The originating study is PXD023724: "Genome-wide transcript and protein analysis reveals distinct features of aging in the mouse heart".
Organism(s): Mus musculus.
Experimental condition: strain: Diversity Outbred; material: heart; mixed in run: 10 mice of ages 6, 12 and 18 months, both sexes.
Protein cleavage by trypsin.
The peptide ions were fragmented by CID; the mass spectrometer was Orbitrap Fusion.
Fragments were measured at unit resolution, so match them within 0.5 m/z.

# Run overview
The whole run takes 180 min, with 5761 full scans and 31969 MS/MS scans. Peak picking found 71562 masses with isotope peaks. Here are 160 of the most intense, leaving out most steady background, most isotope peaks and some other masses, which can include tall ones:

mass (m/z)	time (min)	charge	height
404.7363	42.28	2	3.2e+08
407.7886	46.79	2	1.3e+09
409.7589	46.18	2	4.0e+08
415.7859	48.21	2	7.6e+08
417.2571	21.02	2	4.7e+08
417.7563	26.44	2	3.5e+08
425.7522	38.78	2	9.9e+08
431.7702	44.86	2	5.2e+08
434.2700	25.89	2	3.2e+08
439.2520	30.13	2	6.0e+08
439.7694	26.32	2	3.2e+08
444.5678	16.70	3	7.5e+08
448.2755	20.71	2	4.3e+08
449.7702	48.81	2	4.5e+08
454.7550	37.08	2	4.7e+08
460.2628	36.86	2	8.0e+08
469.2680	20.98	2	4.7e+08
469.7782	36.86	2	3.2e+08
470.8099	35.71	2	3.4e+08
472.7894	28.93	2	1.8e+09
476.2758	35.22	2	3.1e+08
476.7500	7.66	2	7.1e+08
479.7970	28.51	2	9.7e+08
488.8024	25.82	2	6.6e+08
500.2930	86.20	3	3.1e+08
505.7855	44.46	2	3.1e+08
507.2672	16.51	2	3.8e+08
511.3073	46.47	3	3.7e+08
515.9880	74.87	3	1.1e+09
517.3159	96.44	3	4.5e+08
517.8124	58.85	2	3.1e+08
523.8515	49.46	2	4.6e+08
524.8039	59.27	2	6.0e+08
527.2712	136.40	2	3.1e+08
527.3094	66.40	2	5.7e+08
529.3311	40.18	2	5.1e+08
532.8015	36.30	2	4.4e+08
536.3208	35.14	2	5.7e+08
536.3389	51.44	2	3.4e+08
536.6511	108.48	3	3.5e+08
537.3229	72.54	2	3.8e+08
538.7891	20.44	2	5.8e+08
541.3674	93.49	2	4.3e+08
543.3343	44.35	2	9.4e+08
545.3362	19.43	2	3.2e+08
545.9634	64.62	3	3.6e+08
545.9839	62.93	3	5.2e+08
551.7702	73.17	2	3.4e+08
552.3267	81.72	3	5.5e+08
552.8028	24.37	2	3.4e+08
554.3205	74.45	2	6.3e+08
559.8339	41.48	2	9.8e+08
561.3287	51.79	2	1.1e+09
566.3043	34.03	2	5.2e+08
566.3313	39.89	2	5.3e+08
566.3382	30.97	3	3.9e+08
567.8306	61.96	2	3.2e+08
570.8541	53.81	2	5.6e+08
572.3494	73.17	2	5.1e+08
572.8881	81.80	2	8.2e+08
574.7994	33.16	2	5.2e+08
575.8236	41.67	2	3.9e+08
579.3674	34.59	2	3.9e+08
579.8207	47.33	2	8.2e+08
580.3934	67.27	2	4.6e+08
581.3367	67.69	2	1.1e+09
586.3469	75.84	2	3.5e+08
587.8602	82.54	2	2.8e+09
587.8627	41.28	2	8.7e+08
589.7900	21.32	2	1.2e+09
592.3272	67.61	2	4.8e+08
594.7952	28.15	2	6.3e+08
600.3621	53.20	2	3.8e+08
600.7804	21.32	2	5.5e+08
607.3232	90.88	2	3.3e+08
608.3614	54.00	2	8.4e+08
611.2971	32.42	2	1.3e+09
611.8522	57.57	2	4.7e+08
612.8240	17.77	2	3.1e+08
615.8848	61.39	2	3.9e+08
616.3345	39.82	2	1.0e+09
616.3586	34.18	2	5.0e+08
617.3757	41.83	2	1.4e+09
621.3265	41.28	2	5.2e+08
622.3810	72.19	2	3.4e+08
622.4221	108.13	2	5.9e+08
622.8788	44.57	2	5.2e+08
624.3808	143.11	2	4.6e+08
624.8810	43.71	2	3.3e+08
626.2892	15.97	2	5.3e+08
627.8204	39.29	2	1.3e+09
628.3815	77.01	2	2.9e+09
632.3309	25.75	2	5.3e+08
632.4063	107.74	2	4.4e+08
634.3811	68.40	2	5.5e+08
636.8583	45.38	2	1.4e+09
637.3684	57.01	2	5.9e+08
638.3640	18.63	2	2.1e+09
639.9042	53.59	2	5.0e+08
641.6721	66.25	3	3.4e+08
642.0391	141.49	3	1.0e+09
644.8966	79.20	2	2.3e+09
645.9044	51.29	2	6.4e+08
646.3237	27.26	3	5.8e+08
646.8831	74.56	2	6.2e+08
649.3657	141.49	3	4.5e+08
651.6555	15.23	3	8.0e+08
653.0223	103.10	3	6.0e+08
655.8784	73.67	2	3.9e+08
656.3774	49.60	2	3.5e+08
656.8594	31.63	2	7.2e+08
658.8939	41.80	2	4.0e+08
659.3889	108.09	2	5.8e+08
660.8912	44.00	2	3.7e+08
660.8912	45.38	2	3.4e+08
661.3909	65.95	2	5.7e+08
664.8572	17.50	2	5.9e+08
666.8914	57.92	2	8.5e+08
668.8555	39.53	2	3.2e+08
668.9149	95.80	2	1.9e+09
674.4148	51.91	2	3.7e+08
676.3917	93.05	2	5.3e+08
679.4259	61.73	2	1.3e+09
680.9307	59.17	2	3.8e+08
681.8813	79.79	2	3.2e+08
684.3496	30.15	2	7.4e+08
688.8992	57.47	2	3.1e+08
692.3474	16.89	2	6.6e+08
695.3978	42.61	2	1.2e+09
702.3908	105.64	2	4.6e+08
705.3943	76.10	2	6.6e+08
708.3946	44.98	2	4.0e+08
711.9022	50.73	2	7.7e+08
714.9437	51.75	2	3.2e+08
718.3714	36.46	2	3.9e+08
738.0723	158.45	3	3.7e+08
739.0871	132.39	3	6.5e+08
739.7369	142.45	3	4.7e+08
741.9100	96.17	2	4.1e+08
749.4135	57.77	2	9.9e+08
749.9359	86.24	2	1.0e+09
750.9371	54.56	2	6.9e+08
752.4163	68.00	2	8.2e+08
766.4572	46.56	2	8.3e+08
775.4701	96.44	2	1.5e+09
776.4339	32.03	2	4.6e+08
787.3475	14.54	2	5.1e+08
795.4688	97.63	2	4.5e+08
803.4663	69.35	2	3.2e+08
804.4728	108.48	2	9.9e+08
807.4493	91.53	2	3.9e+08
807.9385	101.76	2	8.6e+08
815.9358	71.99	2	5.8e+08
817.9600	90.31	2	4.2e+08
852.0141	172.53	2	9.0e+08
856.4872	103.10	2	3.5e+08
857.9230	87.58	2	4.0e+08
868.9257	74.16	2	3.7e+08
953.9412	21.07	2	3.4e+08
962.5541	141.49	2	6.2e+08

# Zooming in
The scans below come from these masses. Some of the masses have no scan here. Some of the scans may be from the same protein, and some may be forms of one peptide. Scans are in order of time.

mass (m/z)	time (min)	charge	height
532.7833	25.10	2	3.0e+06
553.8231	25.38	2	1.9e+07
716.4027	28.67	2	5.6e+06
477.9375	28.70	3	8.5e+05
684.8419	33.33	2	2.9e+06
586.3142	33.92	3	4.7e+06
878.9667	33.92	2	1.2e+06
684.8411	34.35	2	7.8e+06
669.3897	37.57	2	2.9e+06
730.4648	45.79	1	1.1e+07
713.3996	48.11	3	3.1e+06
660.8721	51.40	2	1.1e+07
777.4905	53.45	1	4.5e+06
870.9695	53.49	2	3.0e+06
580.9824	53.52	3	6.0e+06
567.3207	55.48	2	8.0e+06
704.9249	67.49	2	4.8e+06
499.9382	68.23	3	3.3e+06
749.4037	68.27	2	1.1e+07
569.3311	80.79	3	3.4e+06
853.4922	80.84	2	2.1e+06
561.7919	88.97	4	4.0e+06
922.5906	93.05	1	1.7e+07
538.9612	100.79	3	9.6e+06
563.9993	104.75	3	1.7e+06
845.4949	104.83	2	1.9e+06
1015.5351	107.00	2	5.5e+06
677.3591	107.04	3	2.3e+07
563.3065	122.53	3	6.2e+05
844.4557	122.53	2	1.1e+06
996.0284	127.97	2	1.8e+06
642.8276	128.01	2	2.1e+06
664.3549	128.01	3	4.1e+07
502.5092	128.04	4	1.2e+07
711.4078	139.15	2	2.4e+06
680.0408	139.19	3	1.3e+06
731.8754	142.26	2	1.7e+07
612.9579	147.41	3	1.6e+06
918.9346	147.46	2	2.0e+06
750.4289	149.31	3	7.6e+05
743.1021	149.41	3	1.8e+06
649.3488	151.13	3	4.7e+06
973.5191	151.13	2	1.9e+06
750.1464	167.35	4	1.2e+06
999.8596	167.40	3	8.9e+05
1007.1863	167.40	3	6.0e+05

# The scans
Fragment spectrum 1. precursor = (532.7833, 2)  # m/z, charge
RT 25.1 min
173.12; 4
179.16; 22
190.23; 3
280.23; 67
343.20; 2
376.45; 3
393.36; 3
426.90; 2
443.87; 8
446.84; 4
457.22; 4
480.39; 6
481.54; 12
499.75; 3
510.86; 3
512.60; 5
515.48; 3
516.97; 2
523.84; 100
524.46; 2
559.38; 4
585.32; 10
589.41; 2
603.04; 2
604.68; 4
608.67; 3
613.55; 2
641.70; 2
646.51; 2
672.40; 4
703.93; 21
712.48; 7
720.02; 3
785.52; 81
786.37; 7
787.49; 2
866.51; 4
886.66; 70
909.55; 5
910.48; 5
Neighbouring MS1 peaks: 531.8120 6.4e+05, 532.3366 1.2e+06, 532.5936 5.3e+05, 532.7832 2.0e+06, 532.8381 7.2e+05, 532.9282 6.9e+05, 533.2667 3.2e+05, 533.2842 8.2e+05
Peptide matches:
* (tmt)-QVQSLTC(cam) (95%)
Ions assigned: {"179.16": "y1", "280.23": "y2", "393.36": "y3", "457.22": "b2", "480.39": "y4", "523.84": "prec-H2O++", "585.32": "b3", "672.40": "b4", "785.52": "b5", "786.37": "b5 13C", "886.66": "b6"}

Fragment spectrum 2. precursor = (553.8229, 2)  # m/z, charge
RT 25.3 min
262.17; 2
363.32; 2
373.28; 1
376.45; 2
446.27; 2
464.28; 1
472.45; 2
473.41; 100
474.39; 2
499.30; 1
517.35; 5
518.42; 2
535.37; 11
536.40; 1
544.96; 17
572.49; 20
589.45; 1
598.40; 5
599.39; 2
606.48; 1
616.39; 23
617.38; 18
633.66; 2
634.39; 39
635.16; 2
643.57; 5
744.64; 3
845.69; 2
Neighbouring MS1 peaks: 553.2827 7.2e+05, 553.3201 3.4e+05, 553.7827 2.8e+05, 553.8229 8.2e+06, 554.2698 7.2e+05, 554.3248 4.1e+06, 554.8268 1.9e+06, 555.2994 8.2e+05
Peptide matches:
* FNTTAVPK(tmt) (99%)
Ions assigned: {"262.17": "b2", "363.32": "b3", "376.45": "y1", "446.27": "b4-H2O", "464.28": "b4", "473.41": "y2", "474.39": "y2 13C", "517.35": "b5-H2O", "535.37": "b5", "536.40": "b5 13C", "544.96": "prec-H2O++", "572.49": "y3", "616.39": "b6-H2O", "634.39": "b6", "643.57": "y4", "744.64": "y5"}

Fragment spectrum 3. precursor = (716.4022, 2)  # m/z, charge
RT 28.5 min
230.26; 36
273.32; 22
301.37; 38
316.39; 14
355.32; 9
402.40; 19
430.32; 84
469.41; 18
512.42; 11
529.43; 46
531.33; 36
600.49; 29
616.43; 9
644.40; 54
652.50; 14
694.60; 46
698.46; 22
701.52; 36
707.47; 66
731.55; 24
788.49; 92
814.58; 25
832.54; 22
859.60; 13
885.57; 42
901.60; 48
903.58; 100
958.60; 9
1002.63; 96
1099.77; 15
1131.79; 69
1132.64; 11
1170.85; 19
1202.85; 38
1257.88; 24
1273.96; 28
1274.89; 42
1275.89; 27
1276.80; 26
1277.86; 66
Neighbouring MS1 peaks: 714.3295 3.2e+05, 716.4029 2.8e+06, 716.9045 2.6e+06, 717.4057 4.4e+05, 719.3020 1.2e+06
Peptide matches:
* (tmt)-AETLSTAPVASR (99%)
Ions assigned: {"273.32": "a1", "301.37": "b1", "402.40": "a2", "430.32": "b2", "512.42": "y5-NH3", "529.43": "y5", "531.33": "b3", "600.49": "y6", "616.43": "a4", "644.40": "b4", "701.52": "y7", "707.47": "prec-H2O++", "731.55": "b5", "788.49": "y8", "814.58": "b6-H2O", "832.54": "b6", "885.57": "b7-H2O", "901.60": "y9", "903.58": "b7", "1002.63": "y10", "1099.77": "b9", "1131.79": "y11", "1132.64": "y11 13C", "1170.85": "b10", "1257.88": "b11"}

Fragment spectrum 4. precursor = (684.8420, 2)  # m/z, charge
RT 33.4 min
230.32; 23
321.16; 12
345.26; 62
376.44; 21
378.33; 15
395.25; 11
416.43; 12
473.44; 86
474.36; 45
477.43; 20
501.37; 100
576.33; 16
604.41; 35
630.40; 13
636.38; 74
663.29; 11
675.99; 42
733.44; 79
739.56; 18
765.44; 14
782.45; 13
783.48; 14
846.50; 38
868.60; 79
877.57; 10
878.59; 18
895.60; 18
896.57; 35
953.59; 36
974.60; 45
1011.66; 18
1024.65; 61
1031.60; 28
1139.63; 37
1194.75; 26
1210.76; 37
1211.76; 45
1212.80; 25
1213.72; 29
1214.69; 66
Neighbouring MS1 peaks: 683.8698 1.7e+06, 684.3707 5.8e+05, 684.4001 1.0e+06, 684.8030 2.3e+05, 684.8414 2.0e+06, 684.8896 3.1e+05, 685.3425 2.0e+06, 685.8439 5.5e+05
Peptide matches:
* (tmt)-DAGMQ(deam)LQGYR (99%)
Ions assigned: {"321.16": "y2-NH3", "345.26": "b1", "378.33": "y3-NH3", "395.25": "y3", "416.43": "b2", "473.44": "b3", "477.43": "y8++", "576.33": "a4", "604.41": "b4", "636.38": "y5", "675.99": "prec-H2O++", "733.44": "b5", "765.44": "y6", "846.50": "b6", "896.57": "y7", "953.59": "y8", "974.60": "b7", "1024.65": "y9", "1031.60": "b8", "1194.75": "b9"}

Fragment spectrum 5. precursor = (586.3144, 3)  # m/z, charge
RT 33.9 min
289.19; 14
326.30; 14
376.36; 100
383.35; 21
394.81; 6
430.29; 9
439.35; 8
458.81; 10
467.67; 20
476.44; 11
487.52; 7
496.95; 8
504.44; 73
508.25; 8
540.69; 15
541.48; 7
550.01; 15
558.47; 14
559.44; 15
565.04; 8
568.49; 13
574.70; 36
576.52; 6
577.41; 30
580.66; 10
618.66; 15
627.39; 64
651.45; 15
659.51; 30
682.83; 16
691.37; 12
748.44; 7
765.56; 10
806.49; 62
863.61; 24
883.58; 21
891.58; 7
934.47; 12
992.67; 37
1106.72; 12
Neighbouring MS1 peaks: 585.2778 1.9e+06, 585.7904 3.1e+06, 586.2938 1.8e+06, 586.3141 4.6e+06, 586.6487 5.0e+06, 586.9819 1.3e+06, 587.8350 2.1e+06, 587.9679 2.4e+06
Peptide matches:
* (tmt)-VTQTFGENM(ox)QK(tmt) (99%)
Ions assigned: {"326.30": "y3++", "376.36": "y1", "383.35": "y4++", "394.81": "b5-H2O++", "430.29": "b2", "476.44": "y6++", "487.52": "y2-NH3", "496.95": "b7++", "504.44": "y2", "550.01": "y7++", "558.47": "b3", "580.66": "prec-H2O+++", "618.66": "b9-H2O++", "627.39": "b9++", "651.45": "y3", "659.51": "b4", "691.37": "b10++", "748.44": "y4-NH3", "765.56": "y4", "806.49": "b5", "863.61": "b6", "992.67": "b7", "1106.72": "b8"}

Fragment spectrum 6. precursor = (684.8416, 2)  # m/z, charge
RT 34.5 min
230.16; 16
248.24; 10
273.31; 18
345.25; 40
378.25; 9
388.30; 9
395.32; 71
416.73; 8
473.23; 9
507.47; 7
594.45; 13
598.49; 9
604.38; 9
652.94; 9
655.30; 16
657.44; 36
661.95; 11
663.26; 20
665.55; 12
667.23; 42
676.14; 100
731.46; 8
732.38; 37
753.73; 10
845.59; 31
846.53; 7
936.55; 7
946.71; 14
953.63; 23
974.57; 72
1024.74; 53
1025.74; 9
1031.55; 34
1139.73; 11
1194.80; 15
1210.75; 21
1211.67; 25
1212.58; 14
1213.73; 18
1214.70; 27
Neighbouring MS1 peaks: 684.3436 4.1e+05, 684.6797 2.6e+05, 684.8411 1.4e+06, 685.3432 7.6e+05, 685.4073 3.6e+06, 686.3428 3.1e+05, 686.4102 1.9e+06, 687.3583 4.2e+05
The same precursor as scan 4. A modification may sit on another residue here, which would move the fragments between the two sites. The peaks in common include that scan's b3, b4, b7, b8, b9, y3, y8 and y9.
Peptide matches:
* (tmt)-DAGMQLQ(deam)GYR (99%)
Ions assigned: {"345.25": "b1", "378.25": "y3-NH3", "388.30": "a2", "395.32": "y3", "473.23": "b3", "507.47": "y4-NH3", "604.38": "b4", "676.14": "prec-H2O++", "732.38": "b5", "845.59": "b6", "846.53": "b6 13C", "936.55": "y8-NH3", "953.63": "y8", "974.57": "b7", "1024.74": "y9", "1025.74": "y9 13C", "1031.55": "b8", "1194.80": "b9"}

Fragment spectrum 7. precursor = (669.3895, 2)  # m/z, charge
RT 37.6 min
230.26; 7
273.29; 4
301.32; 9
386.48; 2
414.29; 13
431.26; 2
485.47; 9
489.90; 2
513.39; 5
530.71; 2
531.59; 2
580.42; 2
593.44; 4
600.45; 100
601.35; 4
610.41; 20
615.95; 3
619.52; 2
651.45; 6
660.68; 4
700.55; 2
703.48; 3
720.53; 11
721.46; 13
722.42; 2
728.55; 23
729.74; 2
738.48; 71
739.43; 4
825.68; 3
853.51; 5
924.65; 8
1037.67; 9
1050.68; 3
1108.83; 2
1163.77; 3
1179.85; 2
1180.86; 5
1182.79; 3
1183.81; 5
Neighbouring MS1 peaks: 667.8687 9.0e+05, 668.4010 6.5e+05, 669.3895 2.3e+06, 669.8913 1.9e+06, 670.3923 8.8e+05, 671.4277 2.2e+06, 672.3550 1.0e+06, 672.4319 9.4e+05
Peptide matches:
* (tmt)-ALADQPPGALR (99%)
Ions assigned: {"273.29": "a1", "301.32": "b1", "386.48": "a2", "414.29": "b2", "485.47": "b3", "513.39": "y5", "593.44": "y6-NH3", "600.45": "b4", "601.35": "b4 13C", "610.41": "y6", "660.68": "prec-H2O++", "720.53": "y7-H2O", "721.46": "y7-NH3", "722.42": "y7-NH3 13C", "728.55": "b5", "729.74": "b5 13C", "738.48": "y7", "739.43": "y7 13C", "825.68": "b6", "853.51": "y8", "924.65": "y9", "1037.67": "y10", "1050.68": "b9", "1163.77": "b10"}

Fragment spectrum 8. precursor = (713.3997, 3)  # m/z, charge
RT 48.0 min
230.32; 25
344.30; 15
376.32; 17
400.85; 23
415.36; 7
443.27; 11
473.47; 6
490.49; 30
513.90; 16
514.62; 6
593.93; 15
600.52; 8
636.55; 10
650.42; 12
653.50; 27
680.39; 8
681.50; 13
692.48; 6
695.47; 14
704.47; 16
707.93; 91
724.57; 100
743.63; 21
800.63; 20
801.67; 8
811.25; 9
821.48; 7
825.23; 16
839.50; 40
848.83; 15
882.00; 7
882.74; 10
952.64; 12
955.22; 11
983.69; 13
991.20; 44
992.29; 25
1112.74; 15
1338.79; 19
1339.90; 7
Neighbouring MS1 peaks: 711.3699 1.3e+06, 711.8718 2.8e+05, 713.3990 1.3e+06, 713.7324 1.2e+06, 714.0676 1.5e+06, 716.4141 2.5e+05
Peptide matches:
* (tmt)-NVK(tmt)PEC(cam)LDAYNK(tmt) (99%)
Ions assigned: {"344.30": "b1", "376.32": "y1", "400.85": "b3++", "415.36": "a2", "443.27": "b2", "473.47": "y2-NH3", "490.49": "y2", "513.90": "b5++", "593.93": "b6++", "636.55": "y3-NH3", "650.42": "b7++", "653.50": "y3", "724.57": "y4", "743.63": "b9++", "800.63": "b3", "801.67": "b3 13C", "821.48": "y5-H2O", "825.23": "b10++", "839.50": "y5", "848.83": "y10++", "882.00": "b11++", "952.64": "y6", "1112.74": "y7", "1338.79": "y9", "1339.90": "y9 13C"}

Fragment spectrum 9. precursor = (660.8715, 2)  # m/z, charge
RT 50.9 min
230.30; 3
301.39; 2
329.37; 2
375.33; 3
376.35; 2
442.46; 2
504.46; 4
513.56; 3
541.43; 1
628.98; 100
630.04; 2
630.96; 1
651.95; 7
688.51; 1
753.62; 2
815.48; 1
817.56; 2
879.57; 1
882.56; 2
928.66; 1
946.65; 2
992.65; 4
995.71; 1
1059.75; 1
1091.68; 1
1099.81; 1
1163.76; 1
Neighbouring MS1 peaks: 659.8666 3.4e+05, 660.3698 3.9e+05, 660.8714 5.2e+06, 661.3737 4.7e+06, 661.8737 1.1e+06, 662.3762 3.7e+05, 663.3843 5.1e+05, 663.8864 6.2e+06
Peptide matches:
* (tmt)-VLVM(ox)EEISR (99%)
Ions assigned: {"301.39": "a1", "329.37": "b1", "375.33": "y3", "442.46": "b2", "504.46": "y4", "513.56": "a3", "651.95": "prec-H2O++", "688.51": "b4", "817.56": "b5", "928.66": "b6-H2O", "946.65": "b6", "992.65": "y8", "1059.75": "b7"}

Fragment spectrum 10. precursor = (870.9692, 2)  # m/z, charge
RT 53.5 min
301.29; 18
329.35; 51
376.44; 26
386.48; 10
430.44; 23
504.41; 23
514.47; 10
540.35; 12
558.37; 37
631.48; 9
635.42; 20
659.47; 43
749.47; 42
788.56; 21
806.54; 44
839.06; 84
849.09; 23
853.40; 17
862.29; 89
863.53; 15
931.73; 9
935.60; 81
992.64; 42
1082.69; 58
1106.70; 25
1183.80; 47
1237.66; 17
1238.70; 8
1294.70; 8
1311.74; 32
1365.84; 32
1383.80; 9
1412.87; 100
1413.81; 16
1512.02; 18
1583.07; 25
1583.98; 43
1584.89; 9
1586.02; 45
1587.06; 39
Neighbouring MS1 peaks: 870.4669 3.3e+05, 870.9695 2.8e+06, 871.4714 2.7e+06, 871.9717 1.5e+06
Compared with scan 5, this peptide measures about 16.00 Da lighter. Shared peaks include that scan's b2, b3, b4, b5, b7, b8, y1 and y2. Shifted by that mass: that scan's y3 to 635.42, y4 to 749.47.
Peptide matches:
* (tmt)-VTQTFGENMQK(tmt) (99%)
Ions assigned: {"301.29": "a1", "329.35": "b1", "376.44": "y1", "430.44": "b2", "504.41": "y2", "540.35": "b3-H2O", "558.37": "b3", "631.48": "a4", "635.42": "y3", "659.47": "b4", "749.47": "y4", "788.56": "b5-H2O", "806.54": "b5", "862.29": "prec-H2O++", "935.60": "y6", "992.64": "b7", "1082.69": "y7", "1106.70": "b8", "1183.80": "y8", "1237.66": "b9", "1238.70": "b9 13C", "1294.70": "y9-NH3", "1311.74": "y9", "1365.84": "b10", "1412.87": "y10", "1413.81": "y10 13C"}

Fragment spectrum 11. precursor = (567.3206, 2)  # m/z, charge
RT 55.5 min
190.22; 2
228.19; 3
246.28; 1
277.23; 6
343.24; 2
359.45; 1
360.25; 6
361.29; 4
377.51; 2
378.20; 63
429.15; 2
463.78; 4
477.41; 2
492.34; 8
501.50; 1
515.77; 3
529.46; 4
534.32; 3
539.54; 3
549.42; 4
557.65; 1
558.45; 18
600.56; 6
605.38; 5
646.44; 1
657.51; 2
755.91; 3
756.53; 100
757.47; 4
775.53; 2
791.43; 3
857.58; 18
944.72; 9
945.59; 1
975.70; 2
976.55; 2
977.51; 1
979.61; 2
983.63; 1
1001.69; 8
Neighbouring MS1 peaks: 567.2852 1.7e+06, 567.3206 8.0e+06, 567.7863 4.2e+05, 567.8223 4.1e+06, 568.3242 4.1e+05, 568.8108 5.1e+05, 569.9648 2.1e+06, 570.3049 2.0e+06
Peptide matches:
* (tmt)-ISVAGVTSGN (99%)
Ions assigned: {"190.22": "y2", "277.23": "y3", "360.25": "y4-H2O", "378.20": "y4", "529.46": "b3", "534.32": "y6", "558.45": "prec-H2O++", "600.56": "b4", "605.38": "y7", "657.51": "b5", "756.53": "b6", "757.47": "b6 13C", "791.43": "y9", "857.58": "b7", "944.72": "b8", "945.59": "b8 13C", "983.63": "b9-H2O", "1001.69": "b9"}

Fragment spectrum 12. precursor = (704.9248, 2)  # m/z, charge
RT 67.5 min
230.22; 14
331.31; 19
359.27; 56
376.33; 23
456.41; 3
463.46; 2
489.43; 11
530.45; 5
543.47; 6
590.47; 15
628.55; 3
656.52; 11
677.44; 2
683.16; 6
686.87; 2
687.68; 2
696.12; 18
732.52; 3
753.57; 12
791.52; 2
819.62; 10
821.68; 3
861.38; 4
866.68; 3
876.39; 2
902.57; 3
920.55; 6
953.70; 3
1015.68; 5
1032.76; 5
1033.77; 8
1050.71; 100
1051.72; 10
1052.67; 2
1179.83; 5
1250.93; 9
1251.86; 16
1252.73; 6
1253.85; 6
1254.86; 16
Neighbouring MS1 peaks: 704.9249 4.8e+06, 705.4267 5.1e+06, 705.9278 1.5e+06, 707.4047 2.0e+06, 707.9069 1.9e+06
Peptide matches:
* (tmt)-EPSLYTIK(tmt) (99%)
Ions assigned: {"331.31": "a1", "359.27": "b1", "376.33": "y1", "456.41": "b2", "489.43": "y2", "543.47": "b3", "590.47": "y3", "656.52": "b4", "696.12": "prec-H2O++", "753.57": "y4", "791.52": "a5", "819.62": "b5", "866.68": "y5", "902.57": "b6-H2O", "920.55": "b6", "953.70": "y6", "1015.68": "b7-H2O", "1032.76": "y7-H2O", "1050.71": "y7", "1051.72": "y7 13C"}

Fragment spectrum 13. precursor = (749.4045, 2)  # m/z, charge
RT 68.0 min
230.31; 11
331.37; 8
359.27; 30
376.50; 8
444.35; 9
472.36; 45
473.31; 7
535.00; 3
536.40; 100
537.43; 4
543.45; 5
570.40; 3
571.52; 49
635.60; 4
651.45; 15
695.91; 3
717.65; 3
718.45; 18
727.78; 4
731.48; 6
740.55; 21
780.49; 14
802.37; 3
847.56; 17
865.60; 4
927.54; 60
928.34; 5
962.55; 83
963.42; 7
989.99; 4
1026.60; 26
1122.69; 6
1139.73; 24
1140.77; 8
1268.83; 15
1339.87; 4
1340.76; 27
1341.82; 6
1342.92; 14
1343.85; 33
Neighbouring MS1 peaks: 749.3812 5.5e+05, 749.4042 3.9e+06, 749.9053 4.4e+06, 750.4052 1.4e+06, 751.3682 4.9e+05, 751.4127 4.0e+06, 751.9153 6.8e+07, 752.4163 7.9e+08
Peptide matches:
* (tmt)-ELVFEDC(cam)K(tmt) (99%)
Ions assigned: {"331.37": "a1", "359.27": "b1", "376.50": "y1", "444.35": "a2", "472.36": "b2", "473.31": "b2 13C", "536.40": "y2", "537.43": "y2 13C", "543.45": "a3", "570.40": "y7++", "571.52": "b3", "651.45": "y3", "718.45": "b4", "740.55": "prec-H2O++", "780.49": "y4", "847.56": "b5", "927.54": "y5", "962.55": "b6", "963.42": "b6 13C", "1026.60": "y6", "1139.73": "y7", "1140.77": "y7 13C"}

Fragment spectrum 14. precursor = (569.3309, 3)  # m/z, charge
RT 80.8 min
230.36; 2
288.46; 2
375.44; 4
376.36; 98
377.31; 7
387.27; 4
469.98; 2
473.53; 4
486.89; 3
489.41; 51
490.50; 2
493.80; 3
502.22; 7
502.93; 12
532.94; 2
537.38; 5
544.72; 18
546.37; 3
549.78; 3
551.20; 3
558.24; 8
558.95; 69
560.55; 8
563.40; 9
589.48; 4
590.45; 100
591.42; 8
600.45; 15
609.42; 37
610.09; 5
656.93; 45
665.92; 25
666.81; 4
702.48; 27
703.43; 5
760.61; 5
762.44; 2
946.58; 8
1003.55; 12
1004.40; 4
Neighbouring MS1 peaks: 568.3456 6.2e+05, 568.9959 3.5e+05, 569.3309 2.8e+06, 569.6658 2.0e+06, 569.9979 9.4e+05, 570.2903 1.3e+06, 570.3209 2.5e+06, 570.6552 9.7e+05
Peptide matches:
* (tmt)-ITEEPM(ox)GITLK(tmt) (99%)
Ions assigned: {"376.36": "y1", "377.31": "y1 13C", "489.41": "y2", "490.50": "y2 13C", "502.22": "b7++", "502.93": "y7++", "558.95": "b8++", "563.40": "prec-H2O+++", "590.45": "y3", "591.42": "y3 13C", "600.45": "b9-H2O++", "609.42": "b9++", "656.93": "b10-H2O++", "665.92": "b10++", "702.48": "b4", "760.61": "y5", "946.58": "b6", "1003.55": "b7", "1004.40": "b7 13C"}

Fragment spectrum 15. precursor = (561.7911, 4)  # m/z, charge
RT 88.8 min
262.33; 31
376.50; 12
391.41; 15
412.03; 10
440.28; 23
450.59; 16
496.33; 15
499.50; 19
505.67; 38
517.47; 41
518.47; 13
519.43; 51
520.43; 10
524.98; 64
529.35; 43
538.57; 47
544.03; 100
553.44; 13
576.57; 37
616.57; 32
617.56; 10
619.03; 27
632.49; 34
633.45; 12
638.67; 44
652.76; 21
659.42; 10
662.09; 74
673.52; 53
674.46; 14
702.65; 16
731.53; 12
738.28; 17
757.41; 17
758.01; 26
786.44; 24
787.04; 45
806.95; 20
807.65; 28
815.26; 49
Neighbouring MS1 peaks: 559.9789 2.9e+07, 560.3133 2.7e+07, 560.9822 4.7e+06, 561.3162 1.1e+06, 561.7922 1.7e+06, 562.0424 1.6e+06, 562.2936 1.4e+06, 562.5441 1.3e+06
Peptide matches: not identified

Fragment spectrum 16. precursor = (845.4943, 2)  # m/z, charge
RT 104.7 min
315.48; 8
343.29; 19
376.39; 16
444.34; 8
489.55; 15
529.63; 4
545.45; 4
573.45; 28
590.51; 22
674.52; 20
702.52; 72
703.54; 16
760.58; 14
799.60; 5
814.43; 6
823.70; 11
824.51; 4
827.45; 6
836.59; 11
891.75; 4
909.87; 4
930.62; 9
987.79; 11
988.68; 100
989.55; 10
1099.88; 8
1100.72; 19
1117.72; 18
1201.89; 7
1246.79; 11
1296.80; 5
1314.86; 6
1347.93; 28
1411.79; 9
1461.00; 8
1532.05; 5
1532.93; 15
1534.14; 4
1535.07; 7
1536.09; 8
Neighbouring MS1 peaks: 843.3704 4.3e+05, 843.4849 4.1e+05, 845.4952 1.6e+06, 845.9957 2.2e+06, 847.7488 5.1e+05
Against scan 14, the neutral mass is about 16.00 Da lighter. Recurring here: that scan's b4, y1, y2, y3 and y5. Shifted by that mass: scan 14's b6 to 930.62.
Peptide matches:
* (tmt)-ITEEPMGITLK(tmt) (99%)
Ions assigned: {"315.48": "a1", "343.29": "b1", "376.39": "y1", "444.34": "b2", "489.55": "y2", "545.45": "a3", "573.45": "b3", "590.51": "y3", "674.52": "a4 or y10++", "702.52": "b4", "703.54": "y4", "760.58": "y5", "799.60": "b5", "836.59": "prec-H2O++", "891.75": "y6", "930.62": "b6", "988.68": "y7", "989.55": "y7 13C", "1100.72": "b8", "1117.72": "y8", "1201.89": "b9", "1246.79": "y9", "1296.80": "b10-H2O", "1314.86": "b10", "1347.93": "y10"}

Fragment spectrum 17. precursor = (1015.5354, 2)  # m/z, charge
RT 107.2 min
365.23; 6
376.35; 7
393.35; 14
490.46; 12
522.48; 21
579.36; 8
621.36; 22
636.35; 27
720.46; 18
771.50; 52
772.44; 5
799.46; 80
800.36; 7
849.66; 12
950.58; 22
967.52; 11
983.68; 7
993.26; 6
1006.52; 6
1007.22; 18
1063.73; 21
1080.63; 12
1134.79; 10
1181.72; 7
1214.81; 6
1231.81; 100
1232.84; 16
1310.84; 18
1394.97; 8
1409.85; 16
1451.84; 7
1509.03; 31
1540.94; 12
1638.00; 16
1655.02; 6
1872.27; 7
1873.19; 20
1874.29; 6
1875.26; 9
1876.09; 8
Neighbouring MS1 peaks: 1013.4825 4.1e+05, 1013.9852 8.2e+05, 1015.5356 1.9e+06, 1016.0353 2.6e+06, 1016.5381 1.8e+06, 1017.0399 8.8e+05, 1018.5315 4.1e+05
Peptide matches:
* (tmt)-YEGGYPALTEVMNK(tmt) (99%)
Ions assigned: {"365.23": "a1", "376.35": "y1", "393.35": "b1", "490.46": "y2", "522.48": "b2", "579.36": "b3", "621.36": "y3", "636.35": "b4", "720.46": "y4", "771.50": "a5", "799.46": "b5", "800.36": "b5 13C", "849.66": "y5", "950.58": "y6", "967.52": "b7", "1006.52": "prec-H2O++", "1063.73": "y7", "1080.63": "b8", "1134.79": "y8", "1181.72": "b9", "1214.81": "y9-NH3", "1231.81": "y9", "1232.84": "y9 13C", "1310.84": "b10", "1394.97": "y10", "1409.85": "b11", "1451.84": "y11", "1509.03": "y12", "1540.94": "b12", "1638.00": "y13", "1655.02": "b13"}

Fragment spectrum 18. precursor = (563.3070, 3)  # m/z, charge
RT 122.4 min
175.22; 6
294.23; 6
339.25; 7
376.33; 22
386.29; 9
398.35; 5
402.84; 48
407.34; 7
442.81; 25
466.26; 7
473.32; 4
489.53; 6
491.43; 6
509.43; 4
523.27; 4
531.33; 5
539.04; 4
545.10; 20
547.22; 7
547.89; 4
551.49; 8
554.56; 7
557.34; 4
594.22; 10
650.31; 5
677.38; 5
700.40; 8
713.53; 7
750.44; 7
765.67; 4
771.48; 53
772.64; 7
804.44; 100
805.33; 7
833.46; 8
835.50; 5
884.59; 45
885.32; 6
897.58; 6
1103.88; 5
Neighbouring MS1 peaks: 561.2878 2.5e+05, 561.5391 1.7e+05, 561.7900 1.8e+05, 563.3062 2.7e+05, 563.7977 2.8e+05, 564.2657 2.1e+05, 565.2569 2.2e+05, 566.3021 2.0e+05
Peptide matches:
* (tmt)-LEVEALPLQMC(cam)R (99%)
Ions assigned: {"175.22": "y1", "386.29": "b5++", "402.84": "y6++", "442.81": "b6++", "466.26": "y3", "491.43": "b7++", "539.04": "b8-H2O++", "547.89": "b8++", "557.34": "prec-H2O+++", "594.22": "y4", "677.38": "b10++", "700.40": "b4", "771.48": "b5", "772.64": "b5 13C", "804.44": "y6", "805.33": "y6 13C", "884.59": "b6"}

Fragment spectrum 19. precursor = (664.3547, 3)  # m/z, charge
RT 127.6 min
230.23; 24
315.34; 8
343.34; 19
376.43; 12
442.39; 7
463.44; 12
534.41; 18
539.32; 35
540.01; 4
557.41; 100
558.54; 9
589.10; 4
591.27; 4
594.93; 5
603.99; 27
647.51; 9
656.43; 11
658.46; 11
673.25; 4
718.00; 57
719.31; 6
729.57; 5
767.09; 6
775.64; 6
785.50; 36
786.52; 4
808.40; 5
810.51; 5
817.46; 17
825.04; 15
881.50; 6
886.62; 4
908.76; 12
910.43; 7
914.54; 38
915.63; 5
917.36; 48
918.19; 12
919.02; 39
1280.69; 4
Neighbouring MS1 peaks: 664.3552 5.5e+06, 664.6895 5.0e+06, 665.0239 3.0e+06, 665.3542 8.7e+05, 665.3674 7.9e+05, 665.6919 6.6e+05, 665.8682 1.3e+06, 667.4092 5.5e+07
Peptide matches:
* (tmt)-LVDVEEMNYLASK(tmt) with a sodium ion in place of a proton (+21.982 Da); the site is not settled (90%)
Ions assigned: {"315.34": "a1", "343.34": "b1", "376.43": "y1", "442.39": "b2", "463.44": "y2", "534.41": "y3", "539.32": "b3-H2O", "557.41": "b3", "558.54": "b3 13C", "591.27": "b8++", "594.93": "y8-H2O++", "603.99": "y8++", "647.51": "y4", "656.43": "b4", "658.46": "prec-H2O+++", "718.00": "y10++", "729.57": "b10++", "775.64": "y11++", "785.50": "b5", "786.52": "b5 13C", "808.40": "b12++", "810.51": "y5", "825.04": "y12++"}

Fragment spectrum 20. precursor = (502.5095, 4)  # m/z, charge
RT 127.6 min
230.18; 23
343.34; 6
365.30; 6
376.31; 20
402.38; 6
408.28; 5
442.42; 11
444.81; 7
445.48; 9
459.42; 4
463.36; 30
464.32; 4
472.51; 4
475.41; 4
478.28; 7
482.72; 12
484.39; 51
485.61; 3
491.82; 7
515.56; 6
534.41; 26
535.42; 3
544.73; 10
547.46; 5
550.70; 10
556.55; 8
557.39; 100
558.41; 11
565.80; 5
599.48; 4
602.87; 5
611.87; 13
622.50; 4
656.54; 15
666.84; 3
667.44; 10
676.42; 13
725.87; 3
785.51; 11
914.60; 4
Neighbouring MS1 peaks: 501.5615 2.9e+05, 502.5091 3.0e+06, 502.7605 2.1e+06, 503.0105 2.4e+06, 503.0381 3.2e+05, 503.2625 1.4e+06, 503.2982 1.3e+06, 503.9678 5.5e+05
Peptide matches: unassigned

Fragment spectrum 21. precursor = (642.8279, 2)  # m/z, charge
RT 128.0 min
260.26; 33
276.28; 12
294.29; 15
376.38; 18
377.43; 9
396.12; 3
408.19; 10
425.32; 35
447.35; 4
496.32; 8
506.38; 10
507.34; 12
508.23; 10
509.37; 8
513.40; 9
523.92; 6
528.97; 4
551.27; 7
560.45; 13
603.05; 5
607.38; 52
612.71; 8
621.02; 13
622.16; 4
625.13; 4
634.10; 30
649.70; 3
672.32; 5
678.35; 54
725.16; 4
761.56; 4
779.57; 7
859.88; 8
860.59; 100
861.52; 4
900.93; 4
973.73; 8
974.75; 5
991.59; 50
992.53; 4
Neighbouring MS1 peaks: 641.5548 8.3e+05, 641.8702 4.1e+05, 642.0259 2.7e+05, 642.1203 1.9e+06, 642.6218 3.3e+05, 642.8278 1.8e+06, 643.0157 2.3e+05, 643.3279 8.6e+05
Peptide matches:
* (tmt)-FETPGVMQF (99%)
Ions assigned: {"276.28": "y2-H2O", "294.29": "y2", "408.19": "y3-NH3", "425.32": "y3", "506.38": "b2", "507.34": "y4-NH3", "607.38": "b3", "634.10": "prec-H2O++", "678.35": "y6", "779.57": "y7", "860.59": "b6", "861.52": "b6 13C", "973.73": "b7-H2O", "974.75": "b7-H2O 13C", "991.59": "b7", "992.53": "b7 13C"}

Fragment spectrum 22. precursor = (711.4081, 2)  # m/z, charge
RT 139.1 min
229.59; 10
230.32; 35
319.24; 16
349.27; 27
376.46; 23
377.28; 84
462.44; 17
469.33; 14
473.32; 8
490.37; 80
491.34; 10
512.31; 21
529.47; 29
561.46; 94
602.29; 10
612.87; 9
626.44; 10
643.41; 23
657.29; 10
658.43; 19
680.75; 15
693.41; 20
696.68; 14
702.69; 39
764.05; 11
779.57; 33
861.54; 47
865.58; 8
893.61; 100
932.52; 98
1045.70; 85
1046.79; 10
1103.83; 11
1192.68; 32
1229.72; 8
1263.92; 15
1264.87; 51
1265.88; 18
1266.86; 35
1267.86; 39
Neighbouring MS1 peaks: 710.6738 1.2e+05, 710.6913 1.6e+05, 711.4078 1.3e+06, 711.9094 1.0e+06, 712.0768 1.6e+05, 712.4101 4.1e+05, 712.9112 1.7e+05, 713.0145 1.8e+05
Peptide matches:
* (tmt)-FLAFANPLSGR (99%)
Ions assigned: {"319.24": "y3", "349.27": "a1", "377.28": "b1", "462.44": "a2", "490.37": "b2", "491.34": "b2 13C", "512.31": "y5-NH3", "529.47": "y5", "561.46": "b3", "626.44": "y6-NH3", "643.41": "y6", "702.69": "prec-H2O++", "779.57": "b5", "861.54": "y8", "865.58": "a6", "893.61": "b6", "932.52": "y9", "1045.70": "y10", "1046.79": "y10 13C", "1103.83": "b8", "1229.72": "b10-H2O"}

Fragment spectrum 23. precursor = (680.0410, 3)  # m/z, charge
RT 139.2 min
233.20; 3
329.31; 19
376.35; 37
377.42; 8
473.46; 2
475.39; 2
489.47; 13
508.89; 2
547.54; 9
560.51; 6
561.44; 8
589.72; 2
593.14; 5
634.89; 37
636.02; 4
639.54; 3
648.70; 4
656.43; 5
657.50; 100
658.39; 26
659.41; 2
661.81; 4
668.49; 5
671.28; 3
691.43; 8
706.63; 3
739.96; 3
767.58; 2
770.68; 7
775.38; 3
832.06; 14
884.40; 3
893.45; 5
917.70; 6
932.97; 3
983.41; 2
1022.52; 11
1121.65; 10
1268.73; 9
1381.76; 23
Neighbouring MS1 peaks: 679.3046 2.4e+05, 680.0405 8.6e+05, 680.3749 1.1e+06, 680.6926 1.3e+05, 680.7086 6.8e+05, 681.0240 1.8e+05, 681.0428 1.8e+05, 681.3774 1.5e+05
Peptide matches:
* (tmt)-FGLEGC(cam)EVM(ox)IPALK(tmt) (99%)
Ions assigned: {"329.31": "y4++", "376.35": "y1", "489.47": "y2", "508.89": "y7++", "547.54": "b3", "560.51": "y3", "561.44": "b8++", "634.89": "b9++", "639.54": "y4-H2O", "657.50": "y4", "658.39": "y4 13C", "691.43": "b10++", "739.96": "b11++", "770.68": "y5", "893.45": "b6", "917.70": "y6", "1022.52": "b7", "1121.65": "b8", "1268.73": "b9", "1381.76": "b10"}

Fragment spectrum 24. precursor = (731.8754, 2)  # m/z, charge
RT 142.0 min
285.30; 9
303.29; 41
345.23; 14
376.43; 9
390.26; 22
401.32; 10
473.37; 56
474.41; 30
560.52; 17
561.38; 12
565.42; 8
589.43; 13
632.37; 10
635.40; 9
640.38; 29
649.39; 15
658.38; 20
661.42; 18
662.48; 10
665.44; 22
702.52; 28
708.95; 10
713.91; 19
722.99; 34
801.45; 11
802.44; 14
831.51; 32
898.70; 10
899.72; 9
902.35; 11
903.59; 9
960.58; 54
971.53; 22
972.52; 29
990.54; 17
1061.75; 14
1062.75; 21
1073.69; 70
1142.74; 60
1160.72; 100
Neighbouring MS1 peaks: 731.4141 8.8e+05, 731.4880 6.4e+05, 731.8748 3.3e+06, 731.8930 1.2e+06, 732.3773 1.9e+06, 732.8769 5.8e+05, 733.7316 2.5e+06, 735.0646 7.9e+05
Peptide matches:
* (tmt)-DIMIEELSHF (99%)
Ions assigned: {"285.30": "y2-H2O", "303.29": "y2", "345.23": "b1", "390.26": "y3", "589.43": "b3", "632.37": "y5", "649.39": "b9++", "702.52": "b4", "722.99": "prec-H2O++", "831.51": "b5", "960.58": "b6", "1073.69": "b7", "1142.74": "b8-H2O", "1160.72": "b8"}

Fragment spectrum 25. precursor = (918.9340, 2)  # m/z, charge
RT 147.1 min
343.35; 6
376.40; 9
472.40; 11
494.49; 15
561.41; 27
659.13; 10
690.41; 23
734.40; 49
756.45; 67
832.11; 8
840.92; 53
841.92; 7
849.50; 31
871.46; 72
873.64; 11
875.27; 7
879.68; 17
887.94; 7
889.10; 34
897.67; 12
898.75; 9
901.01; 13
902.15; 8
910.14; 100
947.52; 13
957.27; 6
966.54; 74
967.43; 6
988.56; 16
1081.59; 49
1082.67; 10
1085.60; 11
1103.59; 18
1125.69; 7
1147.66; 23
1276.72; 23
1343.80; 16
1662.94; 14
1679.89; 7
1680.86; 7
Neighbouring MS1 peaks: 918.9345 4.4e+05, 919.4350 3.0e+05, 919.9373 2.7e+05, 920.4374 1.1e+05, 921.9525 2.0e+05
Peptide matches:
* (tmt)-IEFDDFEEC(cam)LLR, carrying a sodium ion in place of a proton (+21.982 Da) at an undetermined site (90%)
Ions assigned: {"343.35": "b1", "494.49": "b2", "561.41": "y4", "690.41": "y5", "756.45": "b4", "871.46": "b5", "910.14": "prec-H2O++", "966.54": "y7", "967.43": "y7 13C", "1081.59": "y8", "1082.67": "y8 13C", "1147.66": "b7", "1276.72": "b8", "1343.80": "y10", "1662.94": "b11"}

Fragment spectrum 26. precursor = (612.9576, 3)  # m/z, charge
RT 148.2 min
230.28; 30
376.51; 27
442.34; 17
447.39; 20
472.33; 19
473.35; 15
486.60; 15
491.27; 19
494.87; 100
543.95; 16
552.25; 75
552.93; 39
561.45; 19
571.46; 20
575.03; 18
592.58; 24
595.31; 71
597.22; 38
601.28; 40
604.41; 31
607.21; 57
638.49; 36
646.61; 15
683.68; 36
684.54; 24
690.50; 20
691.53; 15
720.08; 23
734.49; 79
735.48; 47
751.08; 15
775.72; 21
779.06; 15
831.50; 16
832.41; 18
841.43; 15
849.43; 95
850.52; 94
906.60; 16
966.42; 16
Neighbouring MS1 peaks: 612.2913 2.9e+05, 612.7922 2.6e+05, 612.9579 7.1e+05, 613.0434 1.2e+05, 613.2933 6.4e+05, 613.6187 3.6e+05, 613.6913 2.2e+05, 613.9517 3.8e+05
Peptide matches:
* (tmt)-IEFDDFEEC(cam)LLR with a sodium ion in place of a proton (+21.982 Da); the site is not settled (90%)
Ions assigned: {"472.33": "b2", "494.87": "y7++", "552.25": "y8++", "561.45": "y4", "607.21": "prec-H2O+++", "683.68": "y10++", "690.50": "y5", "734.49": "b4", "735.48": "b4 13C", "775.72": "b10++", "831.50": "b5-H2O", "841.43": "y6", "849.43": "b5"}

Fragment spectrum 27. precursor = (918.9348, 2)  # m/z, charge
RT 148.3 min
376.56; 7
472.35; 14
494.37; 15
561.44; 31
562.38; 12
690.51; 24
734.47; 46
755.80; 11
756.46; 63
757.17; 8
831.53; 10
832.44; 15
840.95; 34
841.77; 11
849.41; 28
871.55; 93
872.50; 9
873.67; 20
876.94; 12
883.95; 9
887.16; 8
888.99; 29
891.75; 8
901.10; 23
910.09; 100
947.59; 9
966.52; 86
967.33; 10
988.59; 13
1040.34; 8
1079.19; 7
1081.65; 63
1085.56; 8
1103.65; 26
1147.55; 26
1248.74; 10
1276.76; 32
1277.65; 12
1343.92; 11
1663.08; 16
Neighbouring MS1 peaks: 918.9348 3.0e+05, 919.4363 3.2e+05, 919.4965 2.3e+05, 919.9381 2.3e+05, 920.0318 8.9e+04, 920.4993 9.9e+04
Same precursor as scan 25. Recurring here: scan 25's b5, b7, b8, y4, y5, y7, y8 and y10.
Peptide matches:
* (tmt)-IEFDDFEEC(cam)LLR with a sodium ion in place of a proton (+21.982 Da); the site is not settled (90%)
Ions assigned: {"494.37": "b2", "561.44": "y4", "562.38": "y4 13C", "690.51": "y5", "756.46": "b4", "871.55": "b5", "872.50": "b5 13C", "910.09": "prec-H2O++", "966.52": "y7", "967.33": "y7 13C", "1081.65": "y8", "1147.55": "b7", "1276.76": "b8", "1277.65": "b8 13C", "1343.92": "y10"}

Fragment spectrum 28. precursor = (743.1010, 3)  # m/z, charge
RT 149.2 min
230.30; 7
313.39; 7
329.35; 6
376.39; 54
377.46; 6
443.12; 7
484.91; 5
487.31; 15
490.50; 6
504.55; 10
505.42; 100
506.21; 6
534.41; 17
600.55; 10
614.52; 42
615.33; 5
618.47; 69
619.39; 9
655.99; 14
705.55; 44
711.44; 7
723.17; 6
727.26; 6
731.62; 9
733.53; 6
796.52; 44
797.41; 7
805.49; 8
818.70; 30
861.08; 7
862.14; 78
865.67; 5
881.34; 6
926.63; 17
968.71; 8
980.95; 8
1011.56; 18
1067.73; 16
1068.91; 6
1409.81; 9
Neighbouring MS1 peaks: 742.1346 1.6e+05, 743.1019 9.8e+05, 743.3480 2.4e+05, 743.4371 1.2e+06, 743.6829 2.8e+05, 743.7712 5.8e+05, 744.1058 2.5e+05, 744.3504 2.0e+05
Peptide matches:
* (tmt)-IASLPQEVQDVSLLEK(tmt) (99%)
Ions assigned: {"376.39": "y1", "377.46": "y1 13C", "484.91": "b7++", "487.31": "y2-H2O", "505.42": "y2", "534.41": "b8++", "600.55": "y3-H2O", "614.52": "b4", "615.33": "b4 13C", "618.47": "y3", "619.39": "y3 13C", "655.99": "b10++", "705.55": "b11++", "711.44": "b5", "731.62": "y4", "796.52": "b13-H2O++", "805.49": "b13++", "818.70": "y5", "862.14": "b14++", "926.63": "b15++", "968.71": "b7", "1067.73": "b8", "1068.91": "b8 13C", "1409.81": "b11"}

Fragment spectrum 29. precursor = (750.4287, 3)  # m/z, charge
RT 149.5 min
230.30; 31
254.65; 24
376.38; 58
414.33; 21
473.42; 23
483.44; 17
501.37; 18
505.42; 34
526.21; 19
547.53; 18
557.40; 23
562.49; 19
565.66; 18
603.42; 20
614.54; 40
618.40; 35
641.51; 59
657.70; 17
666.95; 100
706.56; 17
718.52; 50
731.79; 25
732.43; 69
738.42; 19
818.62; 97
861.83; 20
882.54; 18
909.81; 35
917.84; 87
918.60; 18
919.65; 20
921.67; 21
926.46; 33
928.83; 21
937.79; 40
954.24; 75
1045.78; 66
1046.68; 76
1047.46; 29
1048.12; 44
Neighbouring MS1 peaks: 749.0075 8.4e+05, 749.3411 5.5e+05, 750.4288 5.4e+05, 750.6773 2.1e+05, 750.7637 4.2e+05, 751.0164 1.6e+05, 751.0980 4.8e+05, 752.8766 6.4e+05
Relative to scan 28, this peptide measures about 21.98 Da heavier. Recurring here: scan 28's b4, y1, y2, y3 and y5. Moved by the same mass, divided by the ion's charge: scan 28's b10++ to 666.95, b15++ to 937.79.
Peptide matches:
* (tmt)-IASLPQEVQDVSLLEK(tmt) with a sodium ion in place of a proton (+21.982 Da); the site is not settled (90%)
Ions assigned: {"376.38": "y1", "414.33": "b2", "473.42": "a3", "483.44": "b3-H2O", "501.37": "b3", "505.42": "y2", "614.54": "b4", "618.40": "y3", "641.51": "y9++", "666.95": "b10++", "818.62": "y5", "928.83": "b15-H2O++", "937.79": "b15++", "954.24": "y15++"}

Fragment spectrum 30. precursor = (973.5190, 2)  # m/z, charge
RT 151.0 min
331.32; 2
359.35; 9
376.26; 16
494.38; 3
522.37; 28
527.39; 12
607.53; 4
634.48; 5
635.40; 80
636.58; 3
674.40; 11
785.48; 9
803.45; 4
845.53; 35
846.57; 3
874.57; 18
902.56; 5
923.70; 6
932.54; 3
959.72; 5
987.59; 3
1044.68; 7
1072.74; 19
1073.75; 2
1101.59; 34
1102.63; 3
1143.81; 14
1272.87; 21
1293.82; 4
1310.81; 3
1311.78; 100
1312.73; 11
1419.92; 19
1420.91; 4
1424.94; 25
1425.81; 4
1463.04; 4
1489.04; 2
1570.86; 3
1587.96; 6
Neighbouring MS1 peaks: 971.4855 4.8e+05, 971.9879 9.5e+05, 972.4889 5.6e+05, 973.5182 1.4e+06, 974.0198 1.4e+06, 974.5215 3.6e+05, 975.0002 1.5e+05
Peptide matches:
* (tmt)-EYLPIGGLAEFC(triox)K(tmt) (90%)
Ions assigned: {"331.32": "a1", "359.35": "b1", "376.26": "y1", "522.37": "b2", "527.39": "y2", "607.53": "a3", "635.40": "b3", "636.58": "b3 13C", "674.40": "y3", "785.48": "y4-H2O or y12-H2O++", "803.45": "y4", "845.53": "b5", "846.57": "b5 13C", "874.57": "y5", "902.56": "b6", "959.72": "b7", "987.59": "y6", "1044.68": "y7", "1072.74": "b8", "1073.75": "b8 13C", "1101.59": "y8", "1102.63": "y8 13C", "1143.81": "b9", "1272.87": "b10", "1293.82": "y10-H2O", "1311.78": "y10", "1312.73": "y10 13C", "1419.92": "b11", "1420.91": "b11 13C", "1424.94": "y11", "1425.81": "y11 13C", "1570.86": "b12", "1587.96": "y12"}

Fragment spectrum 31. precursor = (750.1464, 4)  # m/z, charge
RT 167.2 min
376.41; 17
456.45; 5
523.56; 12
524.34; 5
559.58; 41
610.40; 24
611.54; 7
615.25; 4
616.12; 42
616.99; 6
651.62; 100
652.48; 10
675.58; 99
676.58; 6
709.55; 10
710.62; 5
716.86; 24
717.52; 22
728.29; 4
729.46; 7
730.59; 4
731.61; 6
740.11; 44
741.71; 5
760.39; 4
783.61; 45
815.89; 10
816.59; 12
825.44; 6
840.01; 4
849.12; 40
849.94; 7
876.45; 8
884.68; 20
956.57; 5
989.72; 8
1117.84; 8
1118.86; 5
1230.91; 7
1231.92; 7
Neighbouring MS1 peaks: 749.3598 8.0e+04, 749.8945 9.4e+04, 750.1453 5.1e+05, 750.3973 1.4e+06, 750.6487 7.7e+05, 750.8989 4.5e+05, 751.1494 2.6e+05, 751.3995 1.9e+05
Peptide matches:
* (tmt)-LISGEFIGALAMSEPNAGSDVVSM(ox)K(tmt) (99%)
Ions assigned: {"376.41": "y1", "456.45": "b2", "523.56": "y2", "559.58": "b9++", "610.40": "y3", "611.54": "y3 13C", "616.12": "b10++", "651.62": "b11++", "675.58": "y11++", "709.55": "y4", "710.62": "y4 13C", "716.86": "b12++", "729.46": "b5", "730.59": "b5 13C", "740.11": "y12++", "783.61": "y13++", "840.01": "y14-H2O++", "849.12": "y14++", "884.68": "y15++", "989.72": "b7", "1117.84": "b9", "1118.86": "b9 13C", "1230.91": "b10", "1231.92": "b10 13C"}

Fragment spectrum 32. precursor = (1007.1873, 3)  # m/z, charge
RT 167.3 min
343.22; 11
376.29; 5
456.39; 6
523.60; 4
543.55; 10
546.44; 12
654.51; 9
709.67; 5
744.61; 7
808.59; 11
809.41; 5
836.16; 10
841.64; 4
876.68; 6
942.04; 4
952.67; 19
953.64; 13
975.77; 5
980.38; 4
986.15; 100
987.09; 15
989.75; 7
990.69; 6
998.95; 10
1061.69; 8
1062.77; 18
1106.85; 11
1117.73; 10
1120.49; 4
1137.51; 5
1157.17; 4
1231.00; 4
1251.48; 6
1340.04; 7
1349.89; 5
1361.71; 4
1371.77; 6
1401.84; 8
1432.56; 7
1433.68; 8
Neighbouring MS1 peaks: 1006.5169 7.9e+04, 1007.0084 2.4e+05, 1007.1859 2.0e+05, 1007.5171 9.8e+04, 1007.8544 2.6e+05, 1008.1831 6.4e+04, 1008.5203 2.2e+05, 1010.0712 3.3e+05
Against scan 31, this peptide measures about 21.98 Da heavier. The peaks in common include that scan's b2, b7, b9, y1 and y4.
Peptide matches:
* (tmt)-LISGEFIGALAMSEPNAGSDVVSM(ox)K(tmt), carrying a sodium ion in place of a proton (+21.982 Da) at an undetermined site (90%)
Ions assigned: {"343.22": "b1", "376.29": "y1", "456.39": "b2", "543.55": "b3", "709.67": "y4", "808.59": "y5", "809.41": "y5 13C", "836.16": "b14++", "876.68": "b6", "989.75": "b7", "1106.85": "b20++", "1117.73": "b9", "1349.89": "y11"}

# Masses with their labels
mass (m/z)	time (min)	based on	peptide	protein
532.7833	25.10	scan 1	(tmt)-QVQSLTC(cam)	Vim
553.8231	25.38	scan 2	FNTTAVPK(tmt)	Myoz2
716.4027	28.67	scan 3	(tmt)-AETLSTAPVASR	Synpo
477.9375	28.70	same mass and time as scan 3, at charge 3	(tmt)-AETLSTAPVASR	Synpo
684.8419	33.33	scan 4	(tmt)-DAGMQ(deam)LQGYR	Got2
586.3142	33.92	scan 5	(tmt)-VTQTFGENM(ox)QK(tmt)	Apoa4
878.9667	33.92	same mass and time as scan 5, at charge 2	(tmt)-VTQTFGENM(ox)QK(tmt)	Apoa4
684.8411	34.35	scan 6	(tmt)-DAGMQLQ(deam)GYR	Got2
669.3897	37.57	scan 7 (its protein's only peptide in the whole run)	(tmt)-ALADQPPGALR	Ncbp2as2 (rests on one peptide)
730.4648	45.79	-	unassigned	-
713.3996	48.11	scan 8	(tmt)-NVK(tmt)PEC(cam)LDAYNK(tmt)	Nipsnap2
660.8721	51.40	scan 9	(tmt)-VLVM(ox)EEISR	Ivd
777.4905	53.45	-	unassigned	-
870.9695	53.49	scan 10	(tmt)-VTQTFGENMQK(tmt)	Apoa4
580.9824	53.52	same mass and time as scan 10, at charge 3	(tmt)-VTQTFGENMQK(tmt)	Apoa4
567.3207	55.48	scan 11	(tmt)-ISVAGVTSGN	Got2
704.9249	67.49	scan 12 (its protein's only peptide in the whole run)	(tmt)-EPSLYTIK(tmt)	Copz2 (rests on one peptide)
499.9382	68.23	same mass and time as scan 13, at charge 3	(tmt)-ELVFEDC(cam)K(tmt)	Ivd
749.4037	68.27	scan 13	(tmt)-ELVFEDC(cam)K(tmt)	Ivd
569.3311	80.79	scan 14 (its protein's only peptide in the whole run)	(tmt)-ITEEPM(ox)GITLK(tmt)	Mpp1 (rests on one peptide)
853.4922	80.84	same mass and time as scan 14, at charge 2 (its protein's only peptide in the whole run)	(tmt)-ITEEPM(ox)GITLK(tmt)	Mpp1 (rests on one peptide)
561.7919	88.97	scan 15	unassigned	-
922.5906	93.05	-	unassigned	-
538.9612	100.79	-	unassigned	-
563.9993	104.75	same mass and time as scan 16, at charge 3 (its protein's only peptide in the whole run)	(tmt)-ITEEPMGITLK(tmt)	Mpp1 (rests on one peptide)
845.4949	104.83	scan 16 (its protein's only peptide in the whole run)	(tmt)-ITEEPMGITLK(tmt)	Mpp1 (rests on one peptide)
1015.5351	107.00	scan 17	(tmt)-YEGGYPALTEVMNK(tmt)	Nipsnap2
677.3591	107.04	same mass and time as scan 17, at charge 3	(tmt)-YEGGYPALTEVMNK(tmt)	Nipsnap2
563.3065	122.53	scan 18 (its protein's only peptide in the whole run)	(tmt)-LEVEALPLQMC(cam)R	Obsl1 (rests on one peptide)
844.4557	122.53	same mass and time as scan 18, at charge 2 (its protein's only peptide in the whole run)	(tmt)-LEVEALPLQMC(cam)R	Obsl1 (rests on one peptide)
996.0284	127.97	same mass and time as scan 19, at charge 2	(tmt)-LVDVEEMNYLASK(tmt) plus a sodium ion in place of a proton (+21.982 Da), site not determined	Acsl1
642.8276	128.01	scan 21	(tmt)-FETPGVMQF	Ogdhl
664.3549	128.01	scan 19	(tmt)-LVDVEEMNYLASK(tmt) with a sodium ion in place of a proton (+21.982 Da) (unlocalised)	Acsl1
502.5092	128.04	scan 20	unassigned	-
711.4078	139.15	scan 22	(tmt)-FLAFANPLSGR	Myoz2
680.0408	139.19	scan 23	(tmt)-FGLEGC(cam)EVM(ox)IPALK(tmt)	Ogdhl
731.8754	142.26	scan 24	(tmt)-DIMIEELSHF	Myoz2
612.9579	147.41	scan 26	(tmt)-IEFDDFEEC(cam)LLR with a sodium ion in place of a proton (+21.982 Da) (unlocalised)	Ndufs5
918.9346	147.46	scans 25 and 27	(tmt)-IEFDDFEEC(cam)LLR with a sodium ion in place of a proton (+21.982 Da) (unlocalised)	Ndufs5
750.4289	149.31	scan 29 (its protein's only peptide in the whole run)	(tmt)-IASLPQEVQDVSLLEK(tmt) with a sodium ion in place of a proton (+21.982 Da); the site is not settled	Rprd1b (rests on one peptide)
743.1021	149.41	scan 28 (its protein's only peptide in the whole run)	(tmt)-IASLPQEVQDVSLLEK(tmt)	Rprd1b (rests on one peptide)
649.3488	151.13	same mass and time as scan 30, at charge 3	(tmt)-EYLPIGGLAEFC(triox)K(tmt)	Got2
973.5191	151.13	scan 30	(tmt)-EYLPIGGLAEFC(triox)K(tmt)	Got2
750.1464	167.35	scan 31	(tmt)-LISGEFIGALAMSEPNAGSDVVSM(ox)K(tmt)	Ivd
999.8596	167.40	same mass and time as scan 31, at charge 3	(tmt)-LISGEFIGALAMSEPNAGSDVVSM(ox)K(tmt)	Ivd
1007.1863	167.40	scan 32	(tmt)-LISGEFIGALAMSEPNAGSDVVSM(ox)K(tmt) with a sodium ion in place of a proton (+21.982 Da); the site is not settled	Ivd

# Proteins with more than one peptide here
- Scans 2, 22 and 24: 3 peptides of Myozenin-2 (Myoz2, Q9JJW5). These scans cover residues 41-50, 139-146 and 219-229 of its 264 residues.
- Scans 4, 6, 11 and 30: 3 peptides of Aspartate aminotransferase, mitochondrial (Got2, P05202). These scans cover residues 95-107, 171-180 and 408-417 of its 430 residues.
- Scans 8 and 17: 2 peptides of Protein NipSnap homolog 2 (Nipsnap2, O55126). These scans cover residues 75-86 and 125-138 of its 281 residues.
- Scans 9, 13, 31 and 32: 3 peptides of Isovaleryl-CoA dehydrogenase, mitochondrial (Ivd, Q9JHI5). These scans cover residues 110-118, 154-178 and 253-260 of its 424 residues.
- Scans 21 and 23: 2 peptides of 2-oxoglutarate dehydrogenase-like, mitochondrial (Ogdhl, B2RXT3). These scans cover residues 225-233 and 265-278 of its 1010 residues.